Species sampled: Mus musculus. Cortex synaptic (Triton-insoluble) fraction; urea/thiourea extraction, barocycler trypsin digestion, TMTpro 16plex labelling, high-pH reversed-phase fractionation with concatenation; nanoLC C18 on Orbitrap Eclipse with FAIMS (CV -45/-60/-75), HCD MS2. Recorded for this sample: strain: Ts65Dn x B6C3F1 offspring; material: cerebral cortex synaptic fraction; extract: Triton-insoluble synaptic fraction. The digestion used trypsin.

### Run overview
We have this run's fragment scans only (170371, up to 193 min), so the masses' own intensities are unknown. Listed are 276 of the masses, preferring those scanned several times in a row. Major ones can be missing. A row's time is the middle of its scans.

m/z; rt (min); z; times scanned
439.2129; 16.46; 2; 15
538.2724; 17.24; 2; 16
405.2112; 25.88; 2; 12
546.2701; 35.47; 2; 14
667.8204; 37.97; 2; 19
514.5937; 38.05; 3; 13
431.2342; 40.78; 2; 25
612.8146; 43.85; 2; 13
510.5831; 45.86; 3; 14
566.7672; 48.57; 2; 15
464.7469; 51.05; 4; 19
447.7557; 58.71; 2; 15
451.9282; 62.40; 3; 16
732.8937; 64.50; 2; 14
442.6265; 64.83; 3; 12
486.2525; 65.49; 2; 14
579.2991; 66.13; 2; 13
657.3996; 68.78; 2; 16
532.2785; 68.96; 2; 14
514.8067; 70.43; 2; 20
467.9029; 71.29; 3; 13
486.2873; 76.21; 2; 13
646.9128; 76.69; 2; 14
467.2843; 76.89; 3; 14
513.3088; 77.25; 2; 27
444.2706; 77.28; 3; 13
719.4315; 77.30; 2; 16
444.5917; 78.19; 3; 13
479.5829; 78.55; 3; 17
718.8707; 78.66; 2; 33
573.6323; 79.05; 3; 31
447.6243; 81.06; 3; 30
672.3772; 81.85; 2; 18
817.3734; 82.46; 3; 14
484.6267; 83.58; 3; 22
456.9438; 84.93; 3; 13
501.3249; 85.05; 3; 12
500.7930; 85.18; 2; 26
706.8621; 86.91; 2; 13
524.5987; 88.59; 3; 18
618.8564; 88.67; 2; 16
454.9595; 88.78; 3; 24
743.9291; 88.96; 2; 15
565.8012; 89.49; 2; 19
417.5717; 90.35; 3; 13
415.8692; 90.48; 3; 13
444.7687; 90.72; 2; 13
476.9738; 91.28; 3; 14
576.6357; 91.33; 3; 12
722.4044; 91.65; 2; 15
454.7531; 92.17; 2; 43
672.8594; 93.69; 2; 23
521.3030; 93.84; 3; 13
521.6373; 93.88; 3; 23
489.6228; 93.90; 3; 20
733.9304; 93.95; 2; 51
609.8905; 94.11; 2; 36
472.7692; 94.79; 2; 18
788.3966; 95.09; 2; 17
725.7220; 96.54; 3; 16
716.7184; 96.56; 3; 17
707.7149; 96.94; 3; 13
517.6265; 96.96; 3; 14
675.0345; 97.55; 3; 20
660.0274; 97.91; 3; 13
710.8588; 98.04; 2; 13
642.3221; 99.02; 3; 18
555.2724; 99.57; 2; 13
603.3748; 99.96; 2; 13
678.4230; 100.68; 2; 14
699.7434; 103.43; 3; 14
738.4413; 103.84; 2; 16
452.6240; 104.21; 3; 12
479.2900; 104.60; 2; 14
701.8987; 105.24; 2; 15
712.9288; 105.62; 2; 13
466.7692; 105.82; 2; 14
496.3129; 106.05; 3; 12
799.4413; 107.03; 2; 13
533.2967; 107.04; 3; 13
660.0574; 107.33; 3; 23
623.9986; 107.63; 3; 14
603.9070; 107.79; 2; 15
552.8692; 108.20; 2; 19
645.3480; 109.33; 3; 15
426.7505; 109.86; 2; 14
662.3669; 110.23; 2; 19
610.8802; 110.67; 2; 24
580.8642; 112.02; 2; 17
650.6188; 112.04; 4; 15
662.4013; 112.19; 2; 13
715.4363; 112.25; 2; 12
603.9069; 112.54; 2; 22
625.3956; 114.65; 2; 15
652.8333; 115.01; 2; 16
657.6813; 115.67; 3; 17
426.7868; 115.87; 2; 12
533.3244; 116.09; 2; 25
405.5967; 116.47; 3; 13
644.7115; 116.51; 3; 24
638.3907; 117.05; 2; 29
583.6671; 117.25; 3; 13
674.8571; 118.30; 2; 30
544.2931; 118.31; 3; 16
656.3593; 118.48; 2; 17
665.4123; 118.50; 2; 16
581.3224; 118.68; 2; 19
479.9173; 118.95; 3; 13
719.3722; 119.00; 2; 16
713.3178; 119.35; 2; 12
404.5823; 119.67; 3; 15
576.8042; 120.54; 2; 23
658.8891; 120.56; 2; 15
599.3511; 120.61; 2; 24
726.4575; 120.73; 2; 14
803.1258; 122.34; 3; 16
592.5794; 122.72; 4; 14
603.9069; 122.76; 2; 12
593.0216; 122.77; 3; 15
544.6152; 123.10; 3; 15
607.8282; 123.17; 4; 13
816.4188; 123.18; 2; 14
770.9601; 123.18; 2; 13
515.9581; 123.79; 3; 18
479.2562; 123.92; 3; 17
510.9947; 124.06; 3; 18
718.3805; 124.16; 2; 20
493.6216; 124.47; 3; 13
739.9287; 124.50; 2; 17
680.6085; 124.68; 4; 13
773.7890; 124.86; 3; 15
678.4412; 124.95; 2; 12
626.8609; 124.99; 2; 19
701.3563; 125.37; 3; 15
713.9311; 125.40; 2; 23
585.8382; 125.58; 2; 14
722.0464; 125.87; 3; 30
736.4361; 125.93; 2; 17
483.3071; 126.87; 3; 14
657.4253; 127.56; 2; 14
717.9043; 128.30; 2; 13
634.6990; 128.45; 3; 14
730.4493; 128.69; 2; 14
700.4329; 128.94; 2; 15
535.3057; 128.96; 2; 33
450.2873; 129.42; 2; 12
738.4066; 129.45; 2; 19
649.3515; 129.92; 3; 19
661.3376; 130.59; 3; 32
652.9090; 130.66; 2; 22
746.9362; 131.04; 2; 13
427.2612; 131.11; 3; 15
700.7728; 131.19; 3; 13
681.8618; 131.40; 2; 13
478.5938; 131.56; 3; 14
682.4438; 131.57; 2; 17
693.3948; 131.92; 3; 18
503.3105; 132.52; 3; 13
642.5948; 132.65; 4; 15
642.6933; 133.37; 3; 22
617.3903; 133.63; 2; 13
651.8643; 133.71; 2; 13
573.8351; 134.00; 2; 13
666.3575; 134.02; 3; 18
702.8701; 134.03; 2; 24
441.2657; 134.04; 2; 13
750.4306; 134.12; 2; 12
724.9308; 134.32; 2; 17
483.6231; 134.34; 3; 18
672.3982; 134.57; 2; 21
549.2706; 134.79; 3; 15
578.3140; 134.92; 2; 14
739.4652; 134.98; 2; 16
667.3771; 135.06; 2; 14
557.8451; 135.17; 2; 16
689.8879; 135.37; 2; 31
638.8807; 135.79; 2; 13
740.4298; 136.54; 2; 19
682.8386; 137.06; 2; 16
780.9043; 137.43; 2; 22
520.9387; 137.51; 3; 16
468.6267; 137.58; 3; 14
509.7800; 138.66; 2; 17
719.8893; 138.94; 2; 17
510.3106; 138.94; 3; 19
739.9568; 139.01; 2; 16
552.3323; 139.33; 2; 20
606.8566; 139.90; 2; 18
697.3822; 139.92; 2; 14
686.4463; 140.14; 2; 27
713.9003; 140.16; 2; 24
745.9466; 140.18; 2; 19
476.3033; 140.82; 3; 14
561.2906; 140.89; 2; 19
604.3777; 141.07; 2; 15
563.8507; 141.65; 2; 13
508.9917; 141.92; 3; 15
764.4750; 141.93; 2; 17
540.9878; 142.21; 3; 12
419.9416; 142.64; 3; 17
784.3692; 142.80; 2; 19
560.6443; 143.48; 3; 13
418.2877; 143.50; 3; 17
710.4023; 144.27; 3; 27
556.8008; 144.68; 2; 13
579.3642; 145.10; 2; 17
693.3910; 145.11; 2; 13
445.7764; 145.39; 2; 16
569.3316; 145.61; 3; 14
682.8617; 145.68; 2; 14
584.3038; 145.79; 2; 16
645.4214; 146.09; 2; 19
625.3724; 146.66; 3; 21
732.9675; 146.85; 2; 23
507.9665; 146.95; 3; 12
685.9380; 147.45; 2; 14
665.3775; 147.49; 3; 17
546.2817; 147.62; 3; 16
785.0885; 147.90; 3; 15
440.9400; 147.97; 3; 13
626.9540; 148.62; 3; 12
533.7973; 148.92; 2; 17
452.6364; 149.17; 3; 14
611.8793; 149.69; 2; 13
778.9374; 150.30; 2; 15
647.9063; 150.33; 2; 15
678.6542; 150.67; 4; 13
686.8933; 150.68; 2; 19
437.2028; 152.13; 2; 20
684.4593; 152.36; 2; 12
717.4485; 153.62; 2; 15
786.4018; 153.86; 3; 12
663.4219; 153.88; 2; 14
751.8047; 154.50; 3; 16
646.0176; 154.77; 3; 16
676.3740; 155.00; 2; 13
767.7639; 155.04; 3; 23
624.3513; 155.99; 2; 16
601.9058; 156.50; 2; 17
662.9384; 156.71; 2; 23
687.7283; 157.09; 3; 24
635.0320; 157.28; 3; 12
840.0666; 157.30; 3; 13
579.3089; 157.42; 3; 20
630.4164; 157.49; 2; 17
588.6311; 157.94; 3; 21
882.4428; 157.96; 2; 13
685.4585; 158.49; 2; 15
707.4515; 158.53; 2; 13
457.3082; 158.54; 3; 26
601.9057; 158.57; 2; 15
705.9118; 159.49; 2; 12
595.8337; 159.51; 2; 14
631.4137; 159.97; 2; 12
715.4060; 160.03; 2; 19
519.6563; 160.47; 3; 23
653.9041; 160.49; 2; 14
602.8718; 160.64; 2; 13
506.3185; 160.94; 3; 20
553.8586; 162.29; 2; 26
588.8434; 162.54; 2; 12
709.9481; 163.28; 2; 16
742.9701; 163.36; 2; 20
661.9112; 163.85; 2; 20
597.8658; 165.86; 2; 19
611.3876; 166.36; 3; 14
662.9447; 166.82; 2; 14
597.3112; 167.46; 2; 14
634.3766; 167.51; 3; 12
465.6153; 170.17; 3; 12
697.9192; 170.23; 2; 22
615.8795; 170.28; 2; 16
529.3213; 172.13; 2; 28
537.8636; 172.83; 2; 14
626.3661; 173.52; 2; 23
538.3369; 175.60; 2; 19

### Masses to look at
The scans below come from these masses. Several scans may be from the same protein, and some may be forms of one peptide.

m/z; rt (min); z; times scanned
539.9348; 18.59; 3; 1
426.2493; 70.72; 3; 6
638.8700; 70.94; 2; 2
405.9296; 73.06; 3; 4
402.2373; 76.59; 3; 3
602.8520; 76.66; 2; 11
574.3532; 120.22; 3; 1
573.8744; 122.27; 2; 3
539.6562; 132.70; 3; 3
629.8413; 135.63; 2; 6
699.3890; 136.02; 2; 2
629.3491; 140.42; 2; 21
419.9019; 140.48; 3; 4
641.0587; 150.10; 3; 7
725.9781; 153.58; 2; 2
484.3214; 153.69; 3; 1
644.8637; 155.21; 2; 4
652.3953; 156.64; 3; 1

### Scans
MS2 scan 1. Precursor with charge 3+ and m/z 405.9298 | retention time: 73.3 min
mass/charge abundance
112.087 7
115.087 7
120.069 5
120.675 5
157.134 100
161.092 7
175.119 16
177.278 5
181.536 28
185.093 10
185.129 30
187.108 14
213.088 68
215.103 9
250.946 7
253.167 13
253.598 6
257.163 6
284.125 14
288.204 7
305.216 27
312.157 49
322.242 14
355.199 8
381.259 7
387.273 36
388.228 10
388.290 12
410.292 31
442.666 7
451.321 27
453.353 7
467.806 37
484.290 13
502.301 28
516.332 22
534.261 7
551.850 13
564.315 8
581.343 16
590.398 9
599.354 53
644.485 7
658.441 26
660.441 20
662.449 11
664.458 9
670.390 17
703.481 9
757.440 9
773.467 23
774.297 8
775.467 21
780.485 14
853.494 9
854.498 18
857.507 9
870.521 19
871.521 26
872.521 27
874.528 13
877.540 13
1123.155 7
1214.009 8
Proposed sequence: unassigned

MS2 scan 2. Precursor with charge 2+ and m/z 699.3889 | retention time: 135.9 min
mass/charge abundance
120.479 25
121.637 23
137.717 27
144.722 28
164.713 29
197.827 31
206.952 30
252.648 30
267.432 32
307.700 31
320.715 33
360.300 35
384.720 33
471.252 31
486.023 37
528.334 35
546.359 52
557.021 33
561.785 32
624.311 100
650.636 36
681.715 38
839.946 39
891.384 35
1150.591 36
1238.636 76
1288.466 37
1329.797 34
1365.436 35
Proposed sequence: [+304.2071]-LGALDSFGSAR (60%)
Protein: Zinc finger CCCH type containing 7B (Zc3h7b, F8VPP8), if the peptide is right
Peak annotations: 546.359 (b3) | 624.311 (y6)

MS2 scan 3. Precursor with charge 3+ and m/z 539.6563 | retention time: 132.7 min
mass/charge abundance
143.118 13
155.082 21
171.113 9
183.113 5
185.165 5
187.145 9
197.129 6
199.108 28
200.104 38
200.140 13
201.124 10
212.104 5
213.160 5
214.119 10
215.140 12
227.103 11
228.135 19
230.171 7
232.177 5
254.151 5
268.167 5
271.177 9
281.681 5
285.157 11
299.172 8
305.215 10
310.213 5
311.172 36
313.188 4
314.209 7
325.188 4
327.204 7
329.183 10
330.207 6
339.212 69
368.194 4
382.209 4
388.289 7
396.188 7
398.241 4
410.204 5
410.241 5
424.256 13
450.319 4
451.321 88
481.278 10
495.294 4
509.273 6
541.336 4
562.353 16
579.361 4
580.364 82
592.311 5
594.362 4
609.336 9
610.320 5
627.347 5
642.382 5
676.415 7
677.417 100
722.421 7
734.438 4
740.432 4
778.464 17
Proposed sequence: GAAVNLTLVTPEK[+304.2071] (99%)
Protein: Mitochondrial glutamate carrier 1 (Slc25a22, Q9D6M3) (or a close relative)
Peak annotations: 143.118 (AV-CO internal) | 171.113 (AV internal) | 183.113 (VT-H2O internal) | 185.165 (LV-CO internal) | 187.145 (LT-CO internal) | 197.129 (LT-H2O internal) | 199.108 (TP internal) | 200.104 (b3) | 200.140 (NL-CO internal) | 201.124 (VT internal) | 213.160 (LV internal) | 214.119 (VN internal) | 215.140 (LT internal) | 227.103 (PE internal) | 228.135 (NL internal) | 271.177 (a4) | 281.681 (y2-H2O++) | 285.157 (AVN internal) | 299.172 (b4) | 305.215 (whole tag) | 311.172 (NLT-H2O internal) | 314.209 (TLV internal) | 327.204 (VNL internal) | 329.183 (NLT internal) | 330.207 (y3-H2O++) | 339.212 (y3++) | 396.188 (b5-NH3) | 398.241 (AVNL internal) | 451.321 (y1) | 509.273 (b6-NH3) | 562.353 (y2-H2O) | 580.364 (y2) | 594.362 (y8-NH3++) | 609.336 (b7-H2O) | 610.320 (b7-NH3) | 627.347 (b7) | 677.417 (y3) | 722.421 (b8-H2O) | 740.432 (b8) | 778.464 (y4)

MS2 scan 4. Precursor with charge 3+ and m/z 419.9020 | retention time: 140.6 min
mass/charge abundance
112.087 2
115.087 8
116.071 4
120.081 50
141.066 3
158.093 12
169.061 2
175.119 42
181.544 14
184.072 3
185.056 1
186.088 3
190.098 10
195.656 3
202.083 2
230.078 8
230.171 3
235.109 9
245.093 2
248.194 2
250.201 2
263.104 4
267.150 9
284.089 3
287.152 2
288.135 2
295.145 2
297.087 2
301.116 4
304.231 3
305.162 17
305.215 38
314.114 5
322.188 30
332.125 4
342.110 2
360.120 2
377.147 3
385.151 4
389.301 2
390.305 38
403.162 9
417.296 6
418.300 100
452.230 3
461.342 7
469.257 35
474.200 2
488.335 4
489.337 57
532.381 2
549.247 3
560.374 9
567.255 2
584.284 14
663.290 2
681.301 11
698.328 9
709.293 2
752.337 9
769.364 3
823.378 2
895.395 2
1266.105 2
Proposed sequence: [+304.2071]-LAANDFFR (99%)
Protein: Mitochondrial glutamate carrier 1 (Slc25a22, Q9D6M3)
Peak annotations: 112.087 (Imm-R-NH3) | 120.081 (Imm-F) | 158.093 (y1-NH3) | 175.119 (y1) | 186.088 (AN internal) | 202.083 (ND-CO internal) | 230.078 (ND internal) | 235.109 (DF-CO internal) | 263.104 (DF internal) | 267.150 (FF-CO internal) | 295.145 (FF internal) | 301.116 (AND internal) | 305.162 (y2-NH3) | 305.215 (whole tag) | 322.188 (y2) | 377.147 (NDF internal) | 390.305 (a1) | 418.300 (b1) | 452.230 (y3-NH3) | 461.342 (a2) | 469.257 (y3) | 489.337 (b2) | 532.381 (a3) | 560.374 (b3) | 567.255 (y4-NH3) | 584.284 (y4) | 681.301 (y5-NH3) | 698.328 (y5) | 752.337 (y6-NH3) | 769.364 (y6) | 823.378 (y7-NH3)

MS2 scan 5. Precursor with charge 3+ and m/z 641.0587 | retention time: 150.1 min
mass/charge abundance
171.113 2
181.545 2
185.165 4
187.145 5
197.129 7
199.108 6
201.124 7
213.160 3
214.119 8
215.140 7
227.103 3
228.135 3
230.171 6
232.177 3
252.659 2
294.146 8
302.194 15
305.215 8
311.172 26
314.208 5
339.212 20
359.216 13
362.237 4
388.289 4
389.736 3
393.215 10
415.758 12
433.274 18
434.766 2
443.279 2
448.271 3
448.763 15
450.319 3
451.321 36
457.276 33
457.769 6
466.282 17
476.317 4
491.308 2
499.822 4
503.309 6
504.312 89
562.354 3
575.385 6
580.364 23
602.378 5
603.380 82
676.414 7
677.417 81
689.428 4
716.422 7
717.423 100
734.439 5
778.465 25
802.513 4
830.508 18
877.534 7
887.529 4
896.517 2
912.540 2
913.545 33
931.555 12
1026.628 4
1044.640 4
Relative to scan 3, this peptide measures about 304.21 Da heavier. The peaks in common include that scan's y1, y2, y3, y3++ and y4. Moved by the same mass: scan 3's b3 to 504.312, b4 to 603.380, b7 to 931.555, b8 to 1044.640.
Proposed sequence: [+304.2071]-GAAVNLTLVTPEK[+304.2071] (99%)
Protein: Mitochondrial glutamate carrier 1 (Slc25a22, Q9D6M3) (or a close relative)
Peak annotations: 171.113 (AV internal) | 185.165 (LV-CO internal) | 187.145 (LT-CO internal) | 197.129 (LT-H2O internal) | 199.108 (TP internal) | 201.124 (VT internal) | 213.160 (LV internal) | 214.119 (VN internal) | 215.140 (LT internal) | 227.103 (PE internal) | 228.135 (NL internal) | 305.215 (whole tag) | 314.208 (TLV internal) | 339.212 (y3++) | 362.237 (b1) | 389.736 (y4++) | 433.274 (b2) | 451.321 (y1) | 476.317 (a3) | 504.312 (b3) | 562.354 (y2-H2O) | 575.385 (a4) | 580.364 (y2) | 603.380 (b4) | 677.417 (y3) | 689.428 (a5) | 717.423 (b5) | 778.465 (y4) | 802.513 (a6) | 830.508 (b6) | 877.534 (y5) | 913.545 (b7-H2O) | 931.555 (b7) | 1026.628 (b8-H2O) | 1044.640 (b8)

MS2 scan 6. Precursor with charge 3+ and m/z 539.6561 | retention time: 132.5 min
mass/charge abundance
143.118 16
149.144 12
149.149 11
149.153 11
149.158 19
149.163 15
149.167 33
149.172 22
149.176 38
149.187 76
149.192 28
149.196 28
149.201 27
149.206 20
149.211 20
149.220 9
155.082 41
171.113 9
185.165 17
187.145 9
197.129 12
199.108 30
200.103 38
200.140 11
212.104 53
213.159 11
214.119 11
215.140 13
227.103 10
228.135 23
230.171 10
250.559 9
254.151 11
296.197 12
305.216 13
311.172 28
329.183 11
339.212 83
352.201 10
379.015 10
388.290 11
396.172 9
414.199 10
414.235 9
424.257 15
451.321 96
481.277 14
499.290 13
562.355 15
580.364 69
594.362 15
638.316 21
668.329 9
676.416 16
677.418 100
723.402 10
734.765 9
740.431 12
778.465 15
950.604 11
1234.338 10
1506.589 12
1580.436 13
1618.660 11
The same precursor as scan 3 and at about the same time. Recurring here: that scan's b3, b8, y1, y2, y3, y3++ and y4.
Proposed sequence: GAAVNLTLVTPEK[+304.2071] (99%)
Protein: Mitochondrial glutamate carrier 1 (Slc25a22, Q9D6M3) (or a close relative)
Peak annotations: 200.103 (b3) | 305.216 (whole tag) | 311.172 (NLT-H2O internal) | 329.183 (NLT internal) | 339.212 (y3++) | 451.321 (y1) | 562.355 (y2-H2O) | 580.364 (y2) | 594.362 (y8-NH3++) | 677.418 (y3) | 723.402 (b8-NH3) | 740.431 (b8) | 778.465 (y4)

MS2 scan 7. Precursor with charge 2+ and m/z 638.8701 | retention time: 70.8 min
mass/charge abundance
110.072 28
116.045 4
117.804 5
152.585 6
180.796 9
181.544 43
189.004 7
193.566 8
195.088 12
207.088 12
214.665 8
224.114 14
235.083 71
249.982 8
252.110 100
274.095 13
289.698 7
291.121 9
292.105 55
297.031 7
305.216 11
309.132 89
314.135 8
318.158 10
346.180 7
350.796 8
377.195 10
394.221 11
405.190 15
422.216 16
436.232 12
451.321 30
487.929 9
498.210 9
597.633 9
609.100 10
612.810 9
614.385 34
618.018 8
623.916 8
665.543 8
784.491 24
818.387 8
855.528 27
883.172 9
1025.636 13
Proposed sequence: NHGIAGLYK[+304.2071] (99%)
Protein: Mitochondrial glutamate carrier 1 (Slc25a22, Q9D6M3)
Peak annotations: 110.072 (Imm-H) | 195.088 (HG internal) | 224.114 (a2) | 235.083 (b2-NH3) | 252.110 (b2) | 291.121 (b3-H2O) | 292.105 (b3-NH3) | 305.216 (whole tag) | 309.132 (b3) | 394.221 (a4) | 405.190 (b4-NH3) | 422.216 (b4) | 451.321 (y1) | 614.385 (y2) | 784.491 (y4) | 855.528 (y5) | 1025.636 (y7)

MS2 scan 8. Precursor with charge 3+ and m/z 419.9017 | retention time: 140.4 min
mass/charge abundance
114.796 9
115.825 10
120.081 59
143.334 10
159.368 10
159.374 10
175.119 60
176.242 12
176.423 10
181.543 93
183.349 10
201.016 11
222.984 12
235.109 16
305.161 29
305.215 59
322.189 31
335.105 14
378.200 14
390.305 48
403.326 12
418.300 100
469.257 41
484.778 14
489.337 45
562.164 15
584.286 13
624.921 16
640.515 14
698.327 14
Same precursor as scan 4 and at about the same time. Shared peaks include scan 4's b1, b2, y1, y2, y3, y4 and y5.
Proposed sequence: [+304.2071]-LAANDFFR (99%)
Protein: Mitochondrial glutamate carrier 1 (Slc25a22, Q9D6M3)
Peak annotations: 120.081 (Imm-F) | 175.119 (y1) | 305.161 (y2-NH3) | 305.215 (whole tag) | 322.189 (y2) | 390.305 (a1) | 418.300 (b1) | 469.257 (y3) | 489.337 (b2) | 584.286 (y4) | 698.327 (y5)

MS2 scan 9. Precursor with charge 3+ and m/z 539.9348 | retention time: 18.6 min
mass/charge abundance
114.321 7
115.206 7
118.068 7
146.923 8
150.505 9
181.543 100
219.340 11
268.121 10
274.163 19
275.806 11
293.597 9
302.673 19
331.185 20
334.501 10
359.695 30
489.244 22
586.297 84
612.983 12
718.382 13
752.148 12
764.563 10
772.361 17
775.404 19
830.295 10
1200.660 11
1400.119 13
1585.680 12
Proposed sequence: [+304.2071]-GQGGGGGAGEPGGAER (90%)
Protein: Adenylate cyclase type 1 (Adcy1, O88444)
Peak annotations: 489.244 (y5) | 586.297 (y6) | 718.382 (b6) | 772.361 (y8) | 775.404 (b7)

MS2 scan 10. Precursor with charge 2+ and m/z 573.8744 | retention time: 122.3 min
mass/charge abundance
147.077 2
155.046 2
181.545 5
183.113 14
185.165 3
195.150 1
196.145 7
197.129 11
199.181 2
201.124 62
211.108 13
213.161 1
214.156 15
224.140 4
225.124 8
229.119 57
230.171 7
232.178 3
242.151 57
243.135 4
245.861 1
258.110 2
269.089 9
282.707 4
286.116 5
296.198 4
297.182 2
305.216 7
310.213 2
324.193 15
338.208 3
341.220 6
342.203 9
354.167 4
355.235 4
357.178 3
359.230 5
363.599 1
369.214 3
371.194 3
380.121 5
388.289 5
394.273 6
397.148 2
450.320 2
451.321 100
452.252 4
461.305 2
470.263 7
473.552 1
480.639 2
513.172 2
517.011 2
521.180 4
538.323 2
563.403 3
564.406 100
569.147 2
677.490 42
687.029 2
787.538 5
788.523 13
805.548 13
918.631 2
Proposed sequence: EVLQLLK[+304.2071] (25%); alternatively EVLQILK[+304.2071] (25%); alternatively EVIQILK[+304.2071] (25%); alternatively EVIQLIK[+304.2071] (25%)
Mass alone cannot separate the I and L versions.
Protein: m-AAA protease-interacting protein 1, mitochondrial (Maip1, Q8BHE8) (or a close relative)
Peak annotations (first sequence): 185.165 (VL-CO internal) | 201.124 (a2) | 211.108 (b2-H2O) | 213.161 (VL internal) | 214.156 (LQ-CO internal) | 229.119 (b2) | 242.151 (LQ internal) | 305.216 (whole tag) | 324.193 (b3-H2O) | 341.220 (VLQ internal) | 342.203 (b3) | 355.235 (LQL internal) | 451.321 (y1) | 452.252 (b4-H2O) | 470.263 (b4) | 564.406 (y2) | 677.490 (y3) | 787.538 (y4-H2O) | 788.523 (y4-NH3) | 805.548 (y4) | 918.631 (y5)

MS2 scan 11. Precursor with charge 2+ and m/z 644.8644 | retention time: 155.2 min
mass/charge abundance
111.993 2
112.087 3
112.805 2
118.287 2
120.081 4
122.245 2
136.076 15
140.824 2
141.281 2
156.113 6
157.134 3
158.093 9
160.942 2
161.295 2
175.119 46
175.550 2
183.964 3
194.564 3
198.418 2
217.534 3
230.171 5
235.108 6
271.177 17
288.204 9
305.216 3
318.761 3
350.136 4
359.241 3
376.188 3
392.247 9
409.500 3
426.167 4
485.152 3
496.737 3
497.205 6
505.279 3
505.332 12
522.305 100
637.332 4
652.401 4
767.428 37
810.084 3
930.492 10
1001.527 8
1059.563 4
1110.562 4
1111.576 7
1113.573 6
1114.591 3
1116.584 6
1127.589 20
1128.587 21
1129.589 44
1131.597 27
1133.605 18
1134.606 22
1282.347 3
Proposed sequence: [+304.2071]-SIFDYALR (99%)
Protein: Phosphoinositide 3-kinase regulatory subunit 4 (Pik3r4, Q8VD65)
Peak annotations: 112.087 (Imm-R-NH3) | 120.081 (Imm-F) | 136.076 (Imm-Y) | 158.093 (y1-NH3) | 175.119 (y1) | 235.108 (YA internal) | 271.177 (y2-NH3) | 288.204 (y2) | 305.216 (whole tag) | 350.136 (DYA internal) | 359.241 (y3) | 376.188 (IFD internal) | 392.247 (b1) | 426.167 (FDY internal) | 497.205 (FDYA internal) | 505.279 (y4-NH3) | 505.332 (b2) | 522.305 (y4) | 637.332 (y5) | 652.401 (b3) | 767.428 (b4) | 930.492 (b5) | 1001.527 (b6)

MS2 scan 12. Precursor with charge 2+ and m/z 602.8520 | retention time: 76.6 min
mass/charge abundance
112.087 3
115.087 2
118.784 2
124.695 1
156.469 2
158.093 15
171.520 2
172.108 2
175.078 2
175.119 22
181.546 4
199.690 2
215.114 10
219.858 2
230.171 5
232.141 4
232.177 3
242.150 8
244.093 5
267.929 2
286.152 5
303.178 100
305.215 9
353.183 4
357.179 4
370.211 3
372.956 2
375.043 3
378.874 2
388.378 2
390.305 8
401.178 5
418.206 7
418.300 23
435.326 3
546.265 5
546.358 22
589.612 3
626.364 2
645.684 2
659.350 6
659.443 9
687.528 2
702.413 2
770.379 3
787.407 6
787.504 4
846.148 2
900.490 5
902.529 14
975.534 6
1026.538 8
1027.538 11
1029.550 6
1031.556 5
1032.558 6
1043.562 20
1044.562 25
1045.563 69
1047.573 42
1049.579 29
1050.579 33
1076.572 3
Proposed sequence: [+304.2071]-IQLQDAGR (99%)
Protein: Mitochondrial glutamate carrier 1 (Slc25a22, Q9D6M3) (or a close relative)
Peak annotations: 112.087 (Imm-R-NH3) | 158.093 (y1-NH3) | 175.119 (y1) | 215.114 (y2-NH3) | 232.141 (y2) | 242.150 (QL internal) | 244.093 (QD internal) | 286.152 (y3-NH3) | 303.178 (y3) | 305.215 (whole tag) | 357.179 (LQD internal) | 370.211 (QLQ internal) | 390.305 (a1) | 401.178 (y4-NH3) | 418.206 (y4) | 418.300 (b1) | 546.265 (y5) | 546.358 (b2) | 659.350 (y6) | 659.443 (b3) | 770.379 (y7-NH3) | 787.407 (y7) | 787.504 (b4) | 902.529 (b5)

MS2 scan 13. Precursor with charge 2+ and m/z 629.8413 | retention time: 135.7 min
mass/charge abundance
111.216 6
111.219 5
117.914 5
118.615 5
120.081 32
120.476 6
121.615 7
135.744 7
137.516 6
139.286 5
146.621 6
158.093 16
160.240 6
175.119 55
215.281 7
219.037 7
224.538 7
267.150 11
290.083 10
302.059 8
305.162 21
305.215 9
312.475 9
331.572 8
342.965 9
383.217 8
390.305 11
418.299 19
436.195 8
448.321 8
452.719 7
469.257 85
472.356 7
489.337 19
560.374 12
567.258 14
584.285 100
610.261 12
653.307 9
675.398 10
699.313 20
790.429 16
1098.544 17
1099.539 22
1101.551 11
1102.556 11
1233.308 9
Relative to scan 4, this peptide measures about 0.98 Da heavier. Shared peaks include that scan's b1, b2, b3, y1, y3 and y4. Moved by the same mass: scan 4's y5 to 699.313.
Proposed sequence: [+304.2071]-LAAN[+0.9840]DFFR (99%)
Protein: Mitochondrial glutamate carrier 1 (Slc25a22, Q9D6M3)
Peak annotations: 120.081 (Imm-F) | 158.093 (y1-NH3) | 175.119 (y1) | 305.162 (y2-NH3) | 305.215 (whole tag) | 390.305 (a1) | 418.299 (b1) | 469.257 (y3) | 489.337 (b2) | 560.374 (b3) | 567.258 (y4-NH3) | 584.285 (y4) | 675.398 (b4) | 699.313 (y5) | 790.429 (b5)

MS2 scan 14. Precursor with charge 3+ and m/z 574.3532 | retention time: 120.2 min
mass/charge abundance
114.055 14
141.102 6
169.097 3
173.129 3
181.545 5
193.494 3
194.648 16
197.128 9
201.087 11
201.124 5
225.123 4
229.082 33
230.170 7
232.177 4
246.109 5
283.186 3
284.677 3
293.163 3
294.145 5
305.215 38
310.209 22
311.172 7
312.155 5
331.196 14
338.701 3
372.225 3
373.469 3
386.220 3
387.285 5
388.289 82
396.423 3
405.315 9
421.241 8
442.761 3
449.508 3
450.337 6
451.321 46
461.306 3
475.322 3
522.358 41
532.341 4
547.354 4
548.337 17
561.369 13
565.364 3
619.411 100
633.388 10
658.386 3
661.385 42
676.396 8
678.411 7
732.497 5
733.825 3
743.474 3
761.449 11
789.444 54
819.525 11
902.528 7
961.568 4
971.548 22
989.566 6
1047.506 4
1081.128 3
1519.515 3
Proposed sequence: [+42.0106]-ADK[+304.2071]QISLPAK[+304.2071] (99%)
Protein: Mitochondrial glutamate carrier 1 (Slc25a22, Q9D6M3)
Peak annotations: 114.055 (b1) | 141.102 (PA-CO internal) | 169.097 (PA internal) | 173.129 (IS-CO internal) | 201.087 (a2) | 201.124 (IS internal) | 229.082 (b2) | 305.215 (whole tag) | 310.209 (y3++) | 331.196 (b3++) | 386.220 (b4-H2O++) | 442.761 (b5-H2O++) | 451.321 (y1) | 522.358 (y2) | 548.337 (DK[+304.2071] internal) | 561.369 (K[+304.2071]Q internal) | 619.411 (y3) | 633.388 (a3) | 661.385 (b3) | 676.396 (DK[+304.2071]Q internal) | 732.497 (y4) | 761.449 (a4) | 789.444 (b4) | 819.525 (y5) | 902.528 (b5) | 961.568 (a6) | 971.548 (b6-H2O) | 989.566 (b6)

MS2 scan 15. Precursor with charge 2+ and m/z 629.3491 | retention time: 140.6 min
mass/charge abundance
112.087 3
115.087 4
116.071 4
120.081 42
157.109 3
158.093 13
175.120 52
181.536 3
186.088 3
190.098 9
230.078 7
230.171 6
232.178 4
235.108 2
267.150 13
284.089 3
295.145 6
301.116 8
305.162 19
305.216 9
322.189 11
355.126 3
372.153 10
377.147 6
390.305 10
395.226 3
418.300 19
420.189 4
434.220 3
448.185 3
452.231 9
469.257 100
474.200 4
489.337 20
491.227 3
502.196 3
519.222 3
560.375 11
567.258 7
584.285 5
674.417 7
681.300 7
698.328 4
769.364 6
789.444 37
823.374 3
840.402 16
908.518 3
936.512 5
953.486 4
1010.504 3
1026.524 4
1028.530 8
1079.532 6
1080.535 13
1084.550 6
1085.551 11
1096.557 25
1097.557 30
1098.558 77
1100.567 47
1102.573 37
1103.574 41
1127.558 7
The same neutral mass as scan 8, at another charge and at about the same time. Shared peaks include that scan's b1, b2, y1, y2, y3, y4 and y5.
Proposed sequence: [+304.2071]-LAANDFFR (99%)
Protein: Mitochondrial glutamate carrier 1 (Slc25a22, Q9D6M3)
Peak annotations: 112.087 (Imm-R-NH3) | 120.081 (Imm-F) | 157.109 (y1-H2O) | 158.093 (y1-NH3) | 175.120 (y1) | 186.088 (AN internal) | 230.078 (ND internal) | 267.150 (FF-CO internal) | 295.145 (FF internal) | 301.116 (AND internal) | 305.162 (y2-NH3) | 305.216 (whole tag) | 322.189 (y2) | 372.153 (AAND internal) | 377.147 (NDF internal) | 390.305 (a1) | 418.300 (b1) | 448.185 (ANDF internal) | 452.231 (y3-NH3) | 469.257 (y3) | 489.337 (b2) | 560.375 (b3) | 567.258 (y4-NH3) | 584.285 (y4) | 674.417 (b4) | 681.300 (y5-NH3) | 698.328 (y5) | 769.364 (y6) | 789.444 (b5) | 823.374 (y7-NH3) | 840.402 (y7) | 908.518 (a6) | 936.512 (b6)

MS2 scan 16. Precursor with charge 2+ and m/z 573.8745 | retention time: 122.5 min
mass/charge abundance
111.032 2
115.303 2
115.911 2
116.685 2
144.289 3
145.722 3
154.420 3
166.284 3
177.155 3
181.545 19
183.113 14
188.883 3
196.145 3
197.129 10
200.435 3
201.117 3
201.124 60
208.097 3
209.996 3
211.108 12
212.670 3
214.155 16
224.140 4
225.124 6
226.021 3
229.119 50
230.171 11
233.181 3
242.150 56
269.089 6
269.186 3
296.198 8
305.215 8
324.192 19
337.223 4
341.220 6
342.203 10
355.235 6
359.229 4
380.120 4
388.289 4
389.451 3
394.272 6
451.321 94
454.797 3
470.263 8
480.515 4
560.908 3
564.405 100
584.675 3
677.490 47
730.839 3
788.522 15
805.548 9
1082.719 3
Proposed sequence: EVLQLLK[+304.2071] (25%); alternatively EVLQILK[+304.2071] (25%); alternatively EVIQILK[+304.2071] (25%); alternatively EVIQLIK[+304.2071] (25%)
Mass alone cannot separate the I and L versions.
Protein: m-AAA protease-interacting protein 1, mitochondrial (Maip1, Q8BHE8) (or a close relative)
Peak annotations (first sequence): 201.124 (a2) | 211.108 (b2-H2O) | 214.155 (LQ-CO internal) | 229.119 (b2) | 242.150 (LQ internal) | 305.215 (whole tag) | 324.192 (b3-H2O) | 341.220 (VLQ internal) | 342.203 (b3) | 355.235 (LQL internal) | 451.321 (y1) | 470.263 (b4) | 564.405 (y2) | 677.490 (y3) | 788.522 (y4-NH3) | 805.548 (y4)

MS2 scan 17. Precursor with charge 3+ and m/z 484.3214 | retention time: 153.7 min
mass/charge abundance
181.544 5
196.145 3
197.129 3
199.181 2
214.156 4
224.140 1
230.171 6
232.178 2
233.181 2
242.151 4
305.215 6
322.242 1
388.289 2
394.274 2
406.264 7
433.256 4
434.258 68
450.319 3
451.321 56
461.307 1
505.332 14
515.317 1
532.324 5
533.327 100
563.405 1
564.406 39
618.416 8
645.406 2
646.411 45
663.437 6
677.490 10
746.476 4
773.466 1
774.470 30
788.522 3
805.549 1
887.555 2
Proposed sequence: [+304.2071]-EVLQILK[+304.2071] (40%); alternatively [+304.2071]-EVIQILK[+304.2071] (40%); alternatively [+304.2071]-EVLQLLK[+304.2071] (5%); alternatively [+304.2071]-EVIQLIK[+304.2071] (5%)
Mass alone cannot separate the I and L versions.
Protein: m-AAA protease-interacting protein 1, mitochondrial (Maip1, Q8BHE8) (or a close relative)
Peak annotations (first sequence): 214.156 (LQ-CO internal) | 242.151 (LQ internal) | 305.215 (whole tag) | 406.264 (a1) | 434.258 (b1) | 451.321 (y1) | 505.332 (a2) | 515.317 (b2-H2O) | 533.327 (b2) | 564.406 (y2) | 618.416 (a3) | 646.411 (b3) | 677.490 (y3) | 746.476 (a4) | 774.470 (b4) | 788.522 (y4-NH3) | 805.549 (y4) | 887.555 (b5)

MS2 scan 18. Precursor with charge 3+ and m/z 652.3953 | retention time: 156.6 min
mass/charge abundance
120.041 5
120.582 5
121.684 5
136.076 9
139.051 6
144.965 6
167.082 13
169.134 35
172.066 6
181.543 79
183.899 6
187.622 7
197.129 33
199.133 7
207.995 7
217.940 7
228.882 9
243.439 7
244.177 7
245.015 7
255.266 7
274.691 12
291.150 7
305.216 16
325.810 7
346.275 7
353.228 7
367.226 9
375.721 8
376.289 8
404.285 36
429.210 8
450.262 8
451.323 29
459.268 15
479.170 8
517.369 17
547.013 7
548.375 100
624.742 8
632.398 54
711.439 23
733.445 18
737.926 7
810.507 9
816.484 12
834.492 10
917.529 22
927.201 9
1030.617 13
Proposed sequence: [+304.2071]-VIDTTTLPVYPK[+304.2071] (99%)
Protein: Oxysterol-binding protein-related protein 10 (Osbpl10, S4R1M9)
Peak annotations: 136.076 (Imm-Y) | 169.134 (PV-CO internal) | 197.129 (PV internal) | 274.691 (y2++) | 305.216 (whole tag) | 376.289 (a1) | 404.285 (b1) | 451.323 (y1) | 517.369 (b2) | 548.375 (y2) | 632.398 (b3) | 711.439 (y3) | 733.445 (b4) | 810.507 (y4) | 816.484 (b5-H2O) | 834.492 (b5) | 917.529 (b6-H2O) | 1030.617 (b7-H2O)

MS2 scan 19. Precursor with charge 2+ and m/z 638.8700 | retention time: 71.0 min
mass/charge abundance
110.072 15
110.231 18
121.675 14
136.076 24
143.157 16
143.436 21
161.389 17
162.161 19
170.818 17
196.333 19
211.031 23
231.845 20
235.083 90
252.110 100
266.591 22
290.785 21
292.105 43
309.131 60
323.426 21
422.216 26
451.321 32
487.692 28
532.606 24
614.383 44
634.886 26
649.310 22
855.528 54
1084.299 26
Same precursor as scan 7 and at about the same time. Recurring here: scan 7's b2, b3, b4, y1, y2 and y5.
Proposed sequence: NHGIAGLYK[+304.2071] (99%)
Protein: Mitochondrial glutamate carrier 1 (Slc25a22, Q9D6M3)
Peak annotations: 110.072 (Imm-H) | 136.076 (Imm-Y) | 235.083 (b2-NH3) | 252.110 (b2) | 292.105 (b3-NH3) | 309.131 (b3) | 422.216 (b4) | 451.321 (y1) | 614.383 (y2) | 855.528 (y5)

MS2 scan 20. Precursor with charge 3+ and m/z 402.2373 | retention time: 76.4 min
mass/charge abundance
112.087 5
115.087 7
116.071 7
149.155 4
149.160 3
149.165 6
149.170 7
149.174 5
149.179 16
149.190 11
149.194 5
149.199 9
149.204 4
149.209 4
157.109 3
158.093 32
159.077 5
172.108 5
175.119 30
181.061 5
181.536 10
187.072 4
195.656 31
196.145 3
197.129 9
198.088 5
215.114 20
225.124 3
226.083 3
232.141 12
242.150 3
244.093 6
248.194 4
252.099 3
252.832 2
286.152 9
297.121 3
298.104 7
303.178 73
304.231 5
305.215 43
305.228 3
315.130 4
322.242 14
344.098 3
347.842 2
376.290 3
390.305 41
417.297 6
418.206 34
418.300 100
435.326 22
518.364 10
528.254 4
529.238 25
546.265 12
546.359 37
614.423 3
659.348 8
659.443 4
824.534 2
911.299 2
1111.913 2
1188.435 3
Same neutral mass as scan 12, in a different charge state and at about the same time. Recurring here: that scan's b2, b3, y1, y2, y3, y4, y5 and y6.
Proposed sequence: [+304.2071]-IQLQDAGR (99%)
Protein: Mitochondrial glutamate carrier 1 (Slc25a22, Q9D6M3) (or a close relative)
Peak annotations: 112.087 (Imm-R-NH3) | 157.109 (y1-H2O) | 158.093 (y1-NH3) | 159.077 (DA-CO internal) | 175.119 (y1) | 187.072 (DA internal) | 215.114 (y2-NH3) | 232.141 (y2) | 242.150 (QL internal) | 244.093 (QD internal) | 286.152 (y3-NH3) | 303.178 (y3) | 305.215 (whole tag) | 315.130 (QDA internal) | 390.305 (a1) | 418.206 (y4) | 418.300 (b1) | 518.364 (a2) | 528.254 (y5-H2O) | 529.238 (y5-NH3) | 546.265 (y5) | 546.359 (b2) | 659.348 (y6) | 659.443 (b3)

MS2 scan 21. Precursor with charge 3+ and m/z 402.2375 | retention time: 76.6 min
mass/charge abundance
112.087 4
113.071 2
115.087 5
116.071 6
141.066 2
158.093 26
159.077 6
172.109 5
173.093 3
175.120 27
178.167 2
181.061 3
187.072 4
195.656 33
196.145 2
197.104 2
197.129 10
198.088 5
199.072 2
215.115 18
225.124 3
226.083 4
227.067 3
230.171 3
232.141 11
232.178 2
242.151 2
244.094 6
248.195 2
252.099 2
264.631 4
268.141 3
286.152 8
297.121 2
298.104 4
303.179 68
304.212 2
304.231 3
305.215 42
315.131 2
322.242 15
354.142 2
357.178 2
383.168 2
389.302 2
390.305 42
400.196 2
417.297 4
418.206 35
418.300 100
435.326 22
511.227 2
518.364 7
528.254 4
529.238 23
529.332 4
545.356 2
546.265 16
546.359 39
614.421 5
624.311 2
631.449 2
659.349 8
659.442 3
Same precursor as scan 20 and at about the same time. Recurring here: that scan's b2, b3, y1, y2, y3, y4, y5 and y6.
Proposed sequence: [+304.2071]-IQLQDAGR (99%)
Protein: Mitochondrial glutamate carrier 1 (Slc25a22, Q9D6M3) (or a close relative)
Peak annotations: 112.087 (Imm-R-NH3) | 158.093 (y1-NH3) | 159.077 (DA-CO internal) | 175.120 (y1) | 187.072 (DA internal) | 215.115 (y2-NH3) | 232.141 (y2) | 242.151 (QL internal) | 244.094 (QD internal) | 264.631 (y5-H2O++) | 286.152 (y3-NH3) | 303.179 (y3) | 305.215 (whole tag) | 315.131 (QDA internal) | 357.178 (LQD internal) | 390.305 (a1) | 400.196 (y4-H2O) | 418.206 (y4) | 418.300 (b1) | 518.364 (a2) | 528.254 (y5-H2O) | 529.238 (y5-NH3) | 529.332 (b2-NH3) | 546.265 (y5) | 546.359 (b2) | 631.449 (a3) | 659.349 (y6) | 659.442 (b3)

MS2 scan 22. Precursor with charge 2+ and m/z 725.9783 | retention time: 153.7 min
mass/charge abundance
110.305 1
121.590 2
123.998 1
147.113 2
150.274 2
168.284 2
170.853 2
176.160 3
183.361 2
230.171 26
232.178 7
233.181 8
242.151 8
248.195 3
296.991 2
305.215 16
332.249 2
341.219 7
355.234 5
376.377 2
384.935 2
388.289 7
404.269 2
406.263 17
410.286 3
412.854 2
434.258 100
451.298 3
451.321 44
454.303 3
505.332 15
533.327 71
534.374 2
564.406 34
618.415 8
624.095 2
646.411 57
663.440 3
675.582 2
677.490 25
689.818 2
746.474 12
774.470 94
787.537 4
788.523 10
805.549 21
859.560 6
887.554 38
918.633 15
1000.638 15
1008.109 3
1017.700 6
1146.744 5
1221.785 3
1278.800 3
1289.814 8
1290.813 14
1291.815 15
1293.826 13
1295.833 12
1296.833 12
Proposed sequence: [+304.2071]-EVLQILK[+304.2071] (40%); alternatively [+304.2071]-EVIQILK[+304.2071] (40%); alternatively [+304.2071]-EVLQLLK[+304.2071] (5%); alternatively [+304.2071]-EVIQLIK[+304.2071] (5%)
Mass alone cannot separate the I and L versions.
Protein: m-AAA protease-interacting protein 1, mitochondrial (Maip1, Q8BHE8) (or a close relative)
Peak annotations (first sequence): 242.151 (LQ internal) | 305.215 (whole tag) | 341.219 (VLQ internal) | 355.234 (LQI internal) | 406.263 (a1) | 434.258 (b1) | 451.321 (y1) | 454.303 (VLQI internal) | 505.332 (a2) | 533.327 (b2) | 564.406 (y2) | 618.415 (a3) | 646.411 (b3) | 677.490 (y3) | 746.474 (a4) | 774.470 (b4) | 787.537 (y4-H2O) | 788.523 (y4-NH3) | 805.549 (y4) | 859.560 (a5) | 887.554 (b5) | 918.633 (y5) | 1000.638 (b6) | 1017.700 (y6)

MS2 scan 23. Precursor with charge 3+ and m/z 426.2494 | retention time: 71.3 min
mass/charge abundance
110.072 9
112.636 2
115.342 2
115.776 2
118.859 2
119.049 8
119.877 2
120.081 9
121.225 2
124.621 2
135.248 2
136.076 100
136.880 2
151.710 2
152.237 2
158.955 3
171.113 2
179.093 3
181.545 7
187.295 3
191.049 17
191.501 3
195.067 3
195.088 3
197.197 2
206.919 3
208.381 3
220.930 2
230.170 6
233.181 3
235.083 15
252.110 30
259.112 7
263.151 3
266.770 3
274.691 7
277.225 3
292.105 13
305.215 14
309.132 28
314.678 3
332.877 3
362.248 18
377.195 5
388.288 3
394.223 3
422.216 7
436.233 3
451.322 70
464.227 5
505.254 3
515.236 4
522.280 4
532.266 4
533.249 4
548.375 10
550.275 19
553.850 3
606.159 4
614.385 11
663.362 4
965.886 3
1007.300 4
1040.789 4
Same neutral mass as scan 7, in a different charge state and at about the same time. The peaks in common include scan 7's b2, b3, b4, y1 and y2.
Proposed sequence: NHGIAGLYK[+304.2071] (99%)
Protein: Mitochondrial glutamate carrier 1 (Slc25a22, Q9D6M3)
Peak annotations: 110.072 (Imm-H) | 136.076 (Imm-Y) | 171.113 (GI internal) | 195.088 (HG internal) | 235.083 (b2-NH3) | 252.110 (b2) | 292.105 (b3-NH3) | 305.215 (whole tag) | 309.132 (b3) | 394.223 (a4) | 422.216 (b4) | 451.322 (y1) | 522.280 (a6) | 532.266 (b6-H2O) | 533.249 (b6-NH3) | 550.275 (b6) | 614.385 (y2) | 663.362 (b7)

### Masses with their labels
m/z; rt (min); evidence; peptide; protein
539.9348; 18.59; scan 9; [+304.2071]-GQGGGGGAGEPGGAER; Adcy1
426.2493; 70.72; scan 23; NHGIAGLYK[+304.2071]; Slc25a22
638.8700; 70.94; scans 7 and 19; NHGIAGLYK[+304.2071]; Slc25a22
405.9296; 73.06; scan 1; not assigned; -
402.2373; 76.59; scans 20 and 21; [+304.2071]-IQLQDAGR; Slc25a22 (or a close relative)
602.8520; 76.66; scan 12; [+304.2071]-IQLQDAGR; Slc25a22 (or a close relative)
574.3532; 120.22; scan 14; [+42.0106]-ADK[+304.2071]QISLPAK[+304.2071]; Slc25a22
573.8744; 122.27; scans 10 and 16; EVLQLLK[+304.2071] (I or L uncertain); Maip1 (or a close relative)
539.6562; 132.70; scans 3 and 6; GAAVNLTLVTPEK[+304.2071]; Slc25a22 (or a close relative)
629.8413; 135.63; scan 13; [+304.2071]-LAAN[+0.9840]DFFR; Slc25a22
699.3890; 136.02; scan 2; [+304.2071]-LGALDSFGSAR (uncertain); Zc3h7b, if the peptide is right
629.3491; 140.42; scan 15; [+304.2071]-LAANDFFR; Slc25a22
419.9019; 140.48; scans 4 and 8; [+304.2071]-LAANDFFR; Slc25a22
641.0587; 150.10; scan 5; [+304.2071]-GAAVNLTLVTPEK[+304.2071]; Slc25a22 (or a close relative)
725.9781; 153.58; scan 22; [+304.2071]-EVLQILK[+304.2071] (I or L uncertain); Maip1 (or a close relative)
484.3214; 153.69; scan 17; [+304.2071]-EVLQILK[+304.2071] (I or L uncertain); Maip1 (or a close relative)
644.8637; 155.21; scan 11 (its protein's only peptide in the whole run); [+304.2071]-SIFDYALR; Pik3r4 (rests on one peptide)
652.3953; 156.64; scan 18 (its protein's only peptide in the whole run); [+304.2071]-VIDTTTLPVYPK[+304.2071]; Osbpl10 (rests on one peptide)

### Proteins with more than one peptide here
- Scans 3, 4, 5, 6, 7, 8, 12, 13, 14, 15, 19, 20, 21 and 23: 5 peptides of Mitochondrial glutamate carrier 1 (Slc25a22, Q9D6M3). These scans cover residues 2-11, 68-80, 84-91, 129-136 and 180-188 of its 323 residues. 2 of the peptides could also come from a close relative.
- Scans 10, 16, 17 and 22: 2 peptides of m-AAA protease-interacting protein 1, mitochondrial (Maip1, Q8BHE8). These scans cover residues 174-180 of its 291 residues. Each could also come from a close relative.